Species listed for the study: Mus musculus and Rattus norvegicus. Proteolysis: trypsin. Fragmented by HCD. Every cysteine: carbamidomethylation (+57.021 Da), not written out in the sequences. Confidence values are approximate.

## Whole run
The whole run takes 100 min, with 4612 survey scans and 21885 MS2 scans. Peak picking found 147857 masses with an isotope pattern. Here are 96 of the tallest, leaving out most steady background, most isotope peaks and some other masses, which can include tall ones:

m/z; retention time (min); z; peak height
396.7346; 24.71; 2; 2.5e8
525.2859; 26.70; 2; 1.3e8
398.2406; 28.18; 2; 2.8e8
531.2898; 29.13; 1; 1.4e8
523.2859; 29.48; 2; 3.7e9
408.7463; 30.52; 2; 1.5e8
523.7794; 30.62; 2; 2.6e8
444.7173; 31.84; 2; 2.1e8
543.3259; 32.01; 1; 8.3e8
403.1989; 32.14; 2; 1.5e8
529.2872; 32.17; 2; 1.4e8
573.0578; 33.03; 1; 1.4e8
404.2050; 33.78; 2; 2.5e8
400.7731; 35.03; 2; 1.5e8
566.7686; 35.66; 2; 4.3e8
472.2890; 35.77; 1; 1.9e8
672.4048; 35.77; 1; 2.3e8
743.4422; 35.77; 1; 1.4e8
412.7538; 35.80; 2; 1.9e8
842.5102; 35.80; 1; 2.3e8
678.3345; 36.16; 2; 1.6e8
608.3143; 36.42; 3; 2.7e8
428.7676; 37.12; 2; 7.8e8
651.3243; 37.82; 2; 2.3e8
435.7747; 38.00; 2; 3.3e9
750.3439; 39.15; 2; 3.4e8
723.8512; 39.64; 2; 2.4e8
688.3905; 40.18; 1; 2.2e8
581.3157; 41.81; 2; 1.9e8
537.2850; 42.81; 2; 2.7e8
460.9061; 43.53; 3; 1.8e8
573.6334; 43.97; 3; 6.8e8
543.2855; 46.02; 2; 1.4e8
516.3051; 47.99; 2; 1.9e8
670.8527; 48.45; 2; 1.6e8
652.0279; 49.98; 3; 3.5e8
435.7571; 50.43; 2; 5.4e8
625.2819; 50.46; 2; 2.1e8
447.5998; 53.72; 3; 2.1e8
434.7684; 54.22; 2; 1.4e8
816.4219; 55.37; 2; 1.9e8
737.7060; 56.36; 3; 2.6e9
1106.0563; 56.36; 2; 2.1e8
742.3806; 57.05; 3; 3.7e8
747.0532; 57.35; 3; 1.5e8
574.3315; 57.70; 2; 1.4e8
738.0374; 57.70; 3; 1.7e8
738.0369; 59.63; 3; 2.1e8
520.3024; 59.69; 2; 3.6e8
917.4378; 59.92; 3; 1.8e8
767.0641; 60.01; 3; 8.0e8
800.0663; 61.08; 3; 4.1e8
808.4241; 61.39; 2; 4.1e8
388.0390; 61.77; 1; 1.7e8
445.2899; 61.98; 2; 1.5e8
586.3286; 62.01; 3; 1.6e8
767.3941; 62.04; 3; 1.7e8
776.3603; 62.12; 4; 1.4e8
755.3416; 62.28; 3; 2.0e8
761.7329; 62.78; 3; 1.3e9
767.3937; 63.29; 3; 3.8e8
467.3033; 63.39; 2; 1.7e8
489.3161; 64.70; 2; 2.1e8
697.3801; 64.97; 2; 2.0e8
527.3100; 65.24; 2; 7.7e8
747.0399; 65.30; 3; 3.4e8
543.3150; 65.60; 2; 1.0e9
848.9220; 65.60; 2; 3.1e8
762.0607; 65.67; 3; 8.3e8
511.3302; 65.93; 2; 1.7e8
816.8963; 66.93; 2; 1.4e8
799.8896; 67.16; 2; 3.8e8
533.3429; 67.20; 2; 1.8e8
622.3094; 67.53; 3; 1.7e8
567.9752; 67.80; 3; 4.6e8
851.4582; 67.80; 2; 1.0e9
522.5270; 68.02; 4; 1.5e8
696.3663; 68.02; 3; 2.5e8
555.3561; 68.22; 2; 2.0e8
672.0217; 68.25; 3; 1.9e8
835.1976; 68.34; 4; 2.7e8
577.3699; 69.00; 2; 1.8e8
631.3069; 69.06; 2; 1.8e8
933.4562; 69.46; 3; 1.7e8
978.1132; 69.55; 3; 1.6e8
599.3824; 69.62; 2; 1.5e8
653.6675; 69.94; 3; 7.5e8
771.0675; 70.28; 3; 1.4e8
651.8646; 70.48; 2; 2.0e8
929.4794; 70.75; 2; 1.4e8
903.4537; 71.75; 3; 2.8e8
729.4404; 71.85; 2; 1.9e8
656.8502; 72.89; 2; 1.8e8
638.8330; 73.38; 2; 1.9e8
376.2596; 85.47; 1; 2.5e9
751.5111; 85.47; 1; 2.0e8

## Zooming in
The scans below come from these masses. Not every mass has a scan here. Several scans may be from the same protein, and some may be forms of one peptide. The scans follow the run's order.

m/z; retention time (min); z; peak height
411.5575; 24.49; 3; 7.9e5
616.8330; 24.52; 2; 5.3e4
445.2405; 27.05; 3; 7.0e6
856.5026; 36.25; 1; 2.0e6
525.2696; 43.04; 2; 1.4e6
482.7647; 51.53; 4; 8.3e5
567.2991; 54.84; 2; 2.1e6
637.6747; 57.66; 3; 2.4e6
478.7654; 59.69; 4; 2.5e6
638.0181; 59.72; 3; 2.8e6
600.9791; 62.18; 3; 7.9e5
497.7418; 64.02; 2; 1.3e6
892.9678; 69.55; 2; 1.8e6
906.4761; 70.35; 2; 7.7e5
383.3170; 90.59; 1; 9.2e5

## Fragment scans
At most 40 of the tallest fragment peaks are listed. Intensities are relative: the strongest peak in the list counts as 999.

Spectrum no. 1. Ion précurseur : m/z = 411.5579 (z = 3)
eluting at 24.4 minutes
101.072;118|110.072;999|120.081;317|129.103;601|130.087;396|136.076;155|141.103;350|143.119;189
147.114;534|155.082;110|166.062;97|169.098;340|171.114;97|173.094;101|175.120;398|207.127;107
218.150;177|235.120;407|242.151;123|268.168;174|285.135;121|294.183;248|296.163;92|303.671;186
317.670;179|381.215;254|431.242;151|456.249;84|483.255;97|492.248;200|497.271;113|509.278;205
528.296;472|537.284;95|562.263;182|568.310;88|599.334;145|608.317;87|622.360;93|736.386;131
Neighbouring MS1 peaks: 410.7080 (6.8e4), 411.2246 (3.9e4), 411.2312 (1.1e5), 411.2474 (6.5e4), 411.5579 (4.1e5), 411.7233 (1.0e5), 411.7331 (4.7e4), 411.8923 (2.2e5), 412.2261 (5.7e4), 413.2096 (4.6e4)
Top hit: PAVTQHAPHFK (99%)
Marked peaks:
y1+ +K 147.114
y2+ +F 294.183
y3+ +H 431.242
y4+ +P 528.296
y5+ +A 599.334
y6+ +H 736.386
y8++ +TQ 483.255
y10++ +AV 568.310
b2+ +PA 169.098
b3+ +V 268.168
b5+ +TQ 497.271
b6++ +H 317.670
y1-H2O+ 129.103
y1-NH3+ 130.087
a2+ 141.103
int(AV-CO) 143.119
int(AV) 171.114
int(PH-CO) 207.127
int(PH) 235.120
int(HF) 285.135
Imm-Q 101.072
Imm-H 110.072
Imm-F 120.081

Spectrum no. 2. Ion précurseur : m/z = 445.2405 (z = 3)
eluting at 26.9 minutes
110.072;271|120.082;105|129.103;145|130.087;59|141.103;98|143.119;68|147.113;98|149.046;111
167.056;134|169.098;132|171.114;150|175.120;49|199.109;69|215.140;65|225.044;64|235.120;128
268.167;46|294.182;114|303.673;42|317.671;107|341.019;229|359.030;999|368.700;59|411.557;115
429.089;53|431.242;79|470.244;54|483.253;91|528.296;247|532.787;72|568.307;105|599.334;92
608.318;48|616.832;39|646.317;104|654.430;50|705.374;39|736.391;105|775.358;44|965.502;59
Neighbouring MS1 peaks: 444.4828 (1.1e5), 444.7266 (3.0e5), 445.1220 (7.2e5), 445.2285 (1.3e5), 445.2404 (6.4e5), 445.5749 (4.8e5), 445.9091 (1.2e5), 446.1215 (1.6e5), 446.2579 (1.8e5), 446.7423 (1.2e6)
Relative to scan 1, this peptide measures about 101.05 Da heavier. The peaks in common include that scan's y1+, y2+, y3+, y4+, y5+, y6+, y8++ and y10++.
Top hit: TPAVTQHAPHFK (99%)
Marked peaks:
y1+ +K 147.113
y2+ +F 294.182
y3+ +H 431.242
y4+ +P 528.296
y5+ +A 599.334
y6+ +H 736.391
y6++ 368.700
y8+ +TQ 965.502
y8++ 483.253
y9++ +V 532.787
y10++ +A 568.307
y11++ +P 616.832
y11+++ 411.557
b2+ +TP 199.109
y1-H2O+ 129.103
y1-NH3+ 130.087
y11-NH3++ 608.318
a2+ 171.114
int(PAV) 268.167
Imm-H 110.072
Imm-F 120.082

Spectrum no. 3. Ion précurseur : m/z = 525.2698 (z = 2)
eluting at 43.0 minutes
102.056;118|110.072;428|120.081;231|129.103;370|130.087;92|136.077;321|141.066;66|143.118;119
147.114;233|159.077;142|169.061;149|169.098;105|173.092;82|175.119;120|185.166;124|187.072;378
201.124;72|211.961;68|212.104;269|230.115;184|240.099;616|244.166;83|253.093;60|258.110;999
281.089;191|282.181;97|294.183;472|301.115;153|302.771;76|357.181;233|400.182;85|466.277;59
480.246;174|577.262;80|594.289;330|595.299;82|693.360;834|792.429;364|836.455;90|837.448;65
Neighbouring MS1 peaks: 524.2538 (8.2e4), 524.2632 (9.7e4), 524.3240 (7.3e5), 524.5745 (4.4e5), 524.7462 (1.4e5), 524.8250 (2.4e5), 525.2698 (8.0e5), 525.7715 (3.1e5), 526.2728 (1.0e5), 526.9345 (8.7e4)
Top hit: (+27.99)-GTAVVNGEFK (85%)
Marked peaks:
y1+ +K 147.114
y2+ +F 294.183
y4+ +GE 480.246
y5+ +N 594.289
y6+ +V 693.360
y7+ +V 792.429
b2+ +(+27.99)-GT 187.072
b3+ +A 258.110
b4+ +V 357.181
y1-H2O+ 129.103
y1-NH3+ 130.087
y5-NH3+ 577.262
b2-H2O+ 169.061
b3-H2O+ 240.099
a2+ 159.077
a3+ 230.115
int(TA) 173.092
int(NGE) 301.115
int(VNGE) 400.182
Imm-E 102.056
Imm-F 120.081

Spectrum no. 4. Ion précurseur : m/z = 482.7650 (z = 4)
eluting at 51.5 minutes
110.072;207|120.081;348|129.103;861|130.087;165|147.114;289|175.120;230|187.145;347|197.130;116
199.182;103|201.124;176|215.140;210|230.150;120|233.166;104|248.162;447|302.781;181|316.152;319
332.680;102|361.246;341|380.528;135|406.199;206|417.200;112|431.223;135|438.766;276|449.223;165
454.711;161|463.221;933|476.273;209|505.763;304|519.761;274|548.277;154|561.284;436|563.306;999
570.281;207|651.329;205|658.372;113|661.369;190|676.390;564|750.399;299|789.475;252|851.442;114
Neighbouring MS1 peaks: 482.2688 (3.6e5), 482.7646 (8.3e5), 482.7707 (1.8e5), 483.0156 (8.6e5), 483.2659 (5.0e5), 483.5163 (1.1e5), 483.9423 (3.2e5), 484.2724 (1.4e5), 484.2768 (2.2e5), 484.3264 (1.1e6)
Top hit: KNGGLGHM(+15.99)NITLLSDITK (50%); else KNGGLGHM(+15.99)NITLLSDLTK (50%)
Marked peaks (best match):
y1+ +K 147.114
y2+ +T 248.162
y3+ +I 361.246
y4+ +D 476.273
y5+ +S 563.306
y6+ +L 676.390
y7+ +L 789.475
b7++ 332.680
b8++ +M(+15.99) 406.199
b9++ +N 463.221
b10++ +I 519.761
b11++ +T 570.281
b11+++ 380.528
y1-H2O+ 129.103
y1-NH3+ 130.087
y2-H2O+ 230.150
b9-NH3++ 454.711
b11-H2O++ 561.284
int(IT-CO) 187.145
int(IT-H2O) 197.130
int(LS) 201.124
int(IT) 215.140
int(LSD) 316.152
int(SDIT) 417.200
Imm-H 110.072

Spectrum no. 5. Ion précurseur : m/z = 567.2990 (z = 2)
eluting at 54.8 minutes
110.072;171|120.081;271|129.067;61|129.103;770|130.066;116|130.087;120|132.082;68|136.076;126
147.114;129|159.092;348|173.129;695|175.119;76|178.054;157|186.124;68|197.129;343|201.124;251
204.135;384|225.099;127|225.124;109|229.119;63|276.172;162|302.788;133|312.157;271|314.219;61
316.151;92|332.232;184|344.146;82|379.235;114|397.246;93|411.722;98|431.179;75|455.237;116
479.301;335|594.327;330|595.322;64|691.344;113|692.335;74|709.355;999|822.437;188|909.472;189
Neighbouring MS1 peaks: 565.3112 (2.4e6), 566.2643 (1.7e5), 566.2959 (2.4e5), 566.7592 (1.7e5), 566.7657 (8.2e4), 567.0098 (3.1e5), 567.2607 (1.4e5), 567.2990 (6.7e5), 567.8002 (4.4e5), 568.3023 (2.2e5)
Top hit: (-18.01)-ELSLDDFKGK (75%)
Marked peaks:
y1+ +K 147.114
y2+ +G 204.135
y3+ +K 332.232
y4+ +F 479.301
y5+ +D 594.327
y6+ +D 709.355
y7+ +L 822.437
y7++ 411.722
y8+ +S 909.472
y8++ 455.237
b2+ +(-18.01)-EL 225.124
b3+ +S 312.157
y1-H2O+ 129.103
y1-NH3+ 130.087
y2-H2O+ 186.124
y3-H2O+ 314.219
y6-H2O+ 691.344
y6-NH3+ 692.335
a2+ 197.129
int(LS-CO) 173.129
int(LS) 201.124
int(LD) 229.119
int(FK) 276.172
int(SLD) 316.151
int(LDD) 344.146
int(SLDD) 431.179
Imm-F 120.081

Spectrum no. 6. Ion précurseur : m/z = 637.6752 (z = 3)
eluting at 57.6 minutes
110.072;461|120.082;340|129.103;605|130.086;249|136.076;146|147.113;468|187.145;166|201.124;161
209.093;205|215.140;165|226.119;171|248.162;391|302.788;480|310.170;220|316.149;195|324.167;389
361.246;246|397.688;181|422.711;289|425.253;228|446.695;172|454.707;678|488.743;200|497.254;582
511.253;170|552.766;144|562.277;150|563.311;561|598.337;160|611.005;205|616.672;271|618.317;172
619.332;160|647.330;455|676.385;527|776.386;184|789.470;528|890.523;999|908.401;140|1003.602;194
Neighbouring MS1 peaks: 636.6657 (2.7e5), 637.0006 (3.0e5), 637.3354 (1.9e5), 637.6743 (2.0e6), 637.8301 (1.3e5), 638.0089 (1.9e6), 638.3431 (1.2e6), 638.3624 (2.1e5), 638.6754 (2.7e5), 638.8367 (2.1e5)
Top hit: KN(-17.03)GGLGHM(+15.99)NITLLSDITK (35%); else KN(-17.03)GGLGHM(+15.99)NITLLSDLTK (35%)
Marked peaks (best match):
y1+ +K 147.113
y2+ +T 248.162
y3+ +I 361.246
y5+ +SD 563.311
y6+ +L 676.385
y7+ +L 789.470
y8+ +T 890.523
y9+ +I 1003.602
b2+ +KN(-17.03) 226.119
b7+ 647.330
b7++ 324.167
b8++ +M(+15.99) 397.688
b9+ +N 908.401
b9++ 454.707
b10++ +I 511.253
b12++ +TL 618.317
y1-H2O+ 129.103
y1-NH3+ 130.086
b2-NH3+ 209.093
b11-H2O++ 552.766
a7+ 619.332
int(IT-CO) 187.145
int(LS) 201.124
int(IT) 215.140
int(LSD) 316.149
Imm-H 110.072

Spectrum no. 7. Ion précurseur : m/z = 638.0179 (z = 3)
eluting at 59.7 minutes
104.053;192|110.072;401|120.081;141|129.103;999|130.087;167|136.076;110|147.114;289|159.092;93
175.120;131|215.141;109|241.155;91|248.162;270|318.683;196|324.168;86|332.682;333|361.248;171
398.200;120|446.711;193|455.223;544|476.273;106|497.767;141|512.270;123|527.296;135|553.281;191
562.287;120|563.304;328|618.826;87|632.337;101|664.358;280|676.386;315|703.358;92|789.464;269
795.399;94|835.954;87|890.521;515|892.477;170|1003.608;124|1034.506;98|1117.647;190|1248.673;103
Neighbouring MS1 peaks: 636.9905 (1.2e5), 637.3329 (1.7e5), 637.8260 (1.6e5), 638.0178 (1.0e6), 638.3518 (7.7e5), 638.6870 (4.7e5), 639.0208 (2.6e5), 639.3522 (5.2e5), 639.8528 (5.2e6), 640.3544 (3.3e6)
Top hit: KNGGLGHMNITLLSDITK (50%); else KNGGLGHMNITLLSDLTK (50%)
Marked peaks (best match):
y1+ +K 147.114
y2+ +T 248.162
y3+ +I 361.248
y4+ +D 476.273
y5+ +S 563.304
y6+ +L 676.386
y7+ +L 789.464
y8+ +T 890.521
y9+ +I 1003.608
y10+ +N 1117.647
y11+ +M 1248.673
y17++ 892.477
b6+ 527.296
b7+ +H 664.358
b7++ 332.682
b8+ +M 795.399
b8++ 398.200
b9++ +N 455.223
b11++ +IT 562.287
b12++ +L 618.826
y1-H2O+ 129.103
y1-NH3+ 130.087
b7-NH3++ 324.168
b9-NH3++ 446.711
b11-H2O++ 553.281
parent-NH3+++ 632.337
int(IT) 215.141
Imm-M 104.053
Imm-H 110.072

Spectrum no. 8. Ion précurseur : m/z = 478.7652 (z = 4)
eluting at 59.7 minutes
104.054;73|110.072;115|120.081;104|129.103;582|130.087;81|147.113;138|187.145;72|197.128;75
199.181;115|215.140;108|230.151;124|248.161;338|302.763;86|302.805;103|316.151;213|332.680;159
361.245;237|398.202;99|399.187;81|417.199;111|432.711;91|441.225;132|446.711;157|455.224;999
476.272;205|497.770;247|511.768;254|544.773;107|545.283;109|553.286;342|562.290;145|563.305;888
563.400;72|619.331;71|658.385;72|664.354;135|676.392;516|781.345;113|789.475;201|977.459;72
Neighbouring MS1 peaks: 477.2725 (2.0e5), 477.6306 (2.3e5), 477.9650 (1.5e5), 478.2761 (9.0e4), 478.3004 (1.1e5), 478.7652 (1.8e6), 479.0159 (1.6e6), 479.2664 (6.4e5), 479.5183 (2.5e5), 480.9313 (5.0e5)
Top hit: KNGGLGHMNITLLSDITK (50%); else KNGGLGHMNITLLSDLTK (50%)
Marked peaks (best match):
y1+ +K 147.113
y2+ +T 248.161
y3+ +I 361.245
y4+ +D 476.272
y5+ +S 563.305
y6+ +L 676.392
y7+ +L 789.475
b7+ 664.354
b7++ 332.680
b8++ +M 398.202
b9++ +N 455.224
b10++ +I 511.768
b11++ +T 562.290
y1-H2O+ 129.103
y1-NH3+ 130.087
y2-H2O+ 230.151
y6-H2O+ 658.385
b9-NH3++ 446.711
b11-H2O++ 553.286
int(IT-CO) 187.145
int(IT-H2O) 197.128
int(IT) 215.140
int(LSD) 316.151
int(SDIT) 417.199
Imm-M 104.054
Imm-H 110.072

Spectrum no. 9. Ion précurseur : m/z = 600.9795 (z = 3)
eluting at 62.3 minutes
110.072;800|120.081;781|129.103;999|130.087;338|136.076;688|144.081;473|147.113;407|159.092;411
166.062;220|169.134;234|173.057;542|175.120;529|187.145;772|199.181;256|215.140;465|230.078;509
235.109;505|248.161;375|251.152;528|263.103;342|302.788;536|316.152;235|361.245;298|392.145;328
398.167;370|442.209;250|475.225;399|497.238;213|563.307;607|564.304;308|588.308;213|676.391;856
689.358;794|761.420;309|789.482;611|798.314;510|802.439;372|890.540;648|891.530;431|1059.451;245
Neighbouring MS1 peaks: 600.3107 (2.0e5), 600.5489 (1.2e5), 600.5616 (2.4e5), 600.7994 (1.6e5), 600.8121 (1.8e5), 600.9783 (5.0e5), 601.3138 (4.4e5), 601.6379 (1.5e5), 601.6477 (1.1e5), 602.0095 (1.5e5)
Top hit: N(+0.98)GGLGHM(+15.99)NITLLSDITK (45%); else N(+0.98)GGLGHM(+15.99)NITLLSDLTK (45%)
Marked peaks (best match):
y1+ +K 147.113
y2+ +T 248.161
y3+ +I 361.245
y5+ +SD 563.307
y6+ +L 676.391
y7+ +L 789.482
b2+ +N(+0.98)G 173.057
b3+ +G 230.078
b8+ 798.314
y1-H2O+ 129.103
y1-NH3+ 130.087
int(LSD) 316.152
Imm-H 110.072

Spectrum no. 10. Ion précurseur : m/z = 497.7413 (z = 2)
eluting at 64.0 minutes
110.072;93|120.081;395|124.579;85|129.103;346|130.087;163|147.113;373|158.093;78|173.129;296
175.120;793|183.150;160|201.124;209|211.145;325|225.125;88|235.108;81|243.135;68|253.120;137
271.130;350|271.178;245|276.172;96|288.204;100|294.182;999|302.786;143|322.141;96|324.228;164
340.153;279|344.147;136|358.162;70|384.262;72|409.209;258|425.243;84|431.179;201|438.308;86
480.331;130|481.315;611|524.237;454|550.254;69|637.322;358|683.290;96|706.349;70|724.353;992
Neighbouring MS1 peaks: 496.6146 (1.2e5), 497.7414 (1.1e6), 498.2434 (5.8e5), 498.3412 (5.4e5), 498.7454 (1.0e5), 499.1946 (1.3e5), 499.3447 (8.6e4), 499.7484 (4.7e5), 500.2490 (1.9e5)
Top hit: (+27.99)-ELSLDDFK (80%)
Marked peaks:
y1+ +K 147.113
y2+ +F 294.182
y3+ +D 409.209
y4+ +D 524.237
y5+ +L 637.322
y6+ +S 724.353
b2+ +(+27.99)-EL 271.130
b3+ +S 358.162
y1-H2O+ 129.103
y1-NH3+ 130.087
y2-H2O+ 276.172
y6-H2O+ 706.349
b2-H2O+ 253.120
b3-H2O+ 340.153
b6-H2O+ 683.290
a2+ 243.135
int(LS-CO) 173.129
int(LS) 201.124
int(LDD) 344.147
int(SLDD) 431.179
Imm-F 120.081

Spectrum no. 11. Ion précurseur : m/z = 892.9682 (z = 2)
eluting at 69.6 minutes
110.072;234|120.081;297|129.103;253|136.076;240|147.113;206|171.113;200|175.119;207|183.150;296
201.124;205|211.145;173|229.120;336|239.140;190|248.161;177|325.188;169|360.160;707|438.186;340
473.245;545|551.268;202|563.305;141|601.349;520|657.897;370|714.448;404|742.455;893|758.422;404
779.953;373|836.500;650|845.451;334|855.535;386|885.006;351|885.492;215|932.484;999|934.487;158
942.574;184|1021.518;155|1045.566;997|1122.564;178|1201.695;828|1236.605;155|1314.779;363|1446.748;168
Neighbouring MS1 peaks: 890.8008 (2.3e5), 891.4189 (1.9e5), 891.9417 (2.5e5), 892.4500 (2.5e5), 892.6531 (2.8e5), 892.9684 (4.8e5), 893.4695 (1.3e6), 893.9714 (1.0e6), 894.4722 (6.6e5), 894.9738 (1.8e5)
Top hit: N(+0.98)GGLGHMNITLLSDITK (30%); else NGGLGHMN(+0.98)ITLLSDITK (10%); else NGGLGHMN(+0.98)ITLLSDLTK (10%)
Marked peaks (best match):
y1+ +K 147.113
y2+ +T 248.161
y5+ +SDI 563.305
y1-H2O+ 129.103
Imm-H 110.072

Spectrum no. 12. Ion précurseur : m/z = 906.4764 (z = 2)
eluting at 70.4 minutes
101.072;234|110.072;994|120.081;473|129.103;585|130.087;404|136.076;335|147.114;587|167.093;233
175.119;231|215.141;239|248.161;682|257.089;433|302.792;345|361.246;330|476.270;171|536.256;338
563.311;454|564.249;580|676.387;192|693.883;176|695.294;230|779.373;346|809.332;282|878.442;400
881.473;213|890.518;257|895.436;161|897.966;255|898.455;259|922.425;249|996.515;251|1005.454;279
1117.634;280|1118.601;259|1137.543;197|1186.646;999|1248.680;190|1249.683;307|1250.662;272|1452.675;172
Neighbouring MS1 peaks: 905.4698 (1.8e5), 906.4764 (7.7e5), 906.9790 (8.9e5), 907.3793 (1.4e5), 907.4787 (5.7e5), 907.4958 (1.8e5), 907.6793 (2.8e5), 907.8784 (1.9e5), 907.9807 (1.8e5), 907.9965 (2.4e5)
Top hit: (+27.99)-NGGLGHMNITLLSDITK (45%); else (+27.99)-NGGLGHMNITLLSDLTK (45%)
Marked peaks (best match):
y1+ +K 147.114
y2+ +T 248.161
y3+ +I 361.246
y4+ +D 476.270
y5+ +S 563.311
y6+ +L 676.387
y8+ +TL 890.518
y10+ +NI 1117.634
y11+ +M 1248.680
b3+ +(+27.99)-NGG 257.089
b6+ +LGH 564.249
b7+ +M 695.294
b8+ +N 809.332
b9+ +I 922.425
y1-H2O+ 129.103
y1-NH3+ 130.087
b10-H2O+ 1005.454
a6+ 536.256
parent-NH3++ 897.966
int(IT) 215.141
Imm-H 110.072

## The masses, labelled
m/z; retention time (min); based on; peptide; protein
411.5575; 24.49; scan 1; PAVTQHAPHFK; Prdx3
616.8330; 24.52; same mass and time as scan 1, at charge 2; PAVTQHAPHFK; Prdx3
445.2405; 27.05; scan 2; TPAVTQHAPHFK; Prdx3
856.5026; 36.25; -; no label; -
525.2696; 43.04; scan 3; (+27.99)-GTAVVNGEFK; Prdx3
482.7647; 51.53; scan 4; KNGGLGHM(+15.99)NITLLSDITK (I or L uncertain); Prdx3
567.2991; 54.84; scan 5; (-18.01)-ELSLDDFKGK (uncertain); Prdx3, if the peptide is right
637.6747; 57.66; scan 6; KN(-17.03)GGLGHM(+15.99)NITLLSDITK (only a guess); Prdx3, if the peptide is right
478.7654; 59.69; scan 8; KNGGLGHMNITLLSDITK (I or L uncertain); Prdx3
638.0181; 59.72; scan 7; KNGGLGHMNITLLSDITK (I or L uncertain); Prdx3
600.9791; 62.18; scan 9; N(+0.98)GGLGHM(+15.99)NITLLSDITK (I or L uncertain); Prdx3
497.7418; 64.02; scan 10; (+27.99)-ELSLDDFK (uncertain); Prdx3, if the peptide is right
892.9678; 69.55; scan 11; N(+0.98)GGLGHMNITLLSDITK (only a guess); Prdx3, if the peptide is right
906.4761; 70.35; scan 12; (+27.99)-NGGLGHMNITLLSDITK (I or L uncertain); Prdx3
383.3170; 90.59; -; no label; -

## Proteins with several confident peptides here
- Scans 1, 2, 3, 4, 7, 8, 9 and 12: 5 peptides of Thioredoxin-dependent peroxide reductase, mitochondrial (Prdx3, Q9Z0V6, Rattus norvegicus). These scans cover residues 63-84 and 150-167 of its 257 residues. Scans 5, 6, 10 and 11 may belong here too.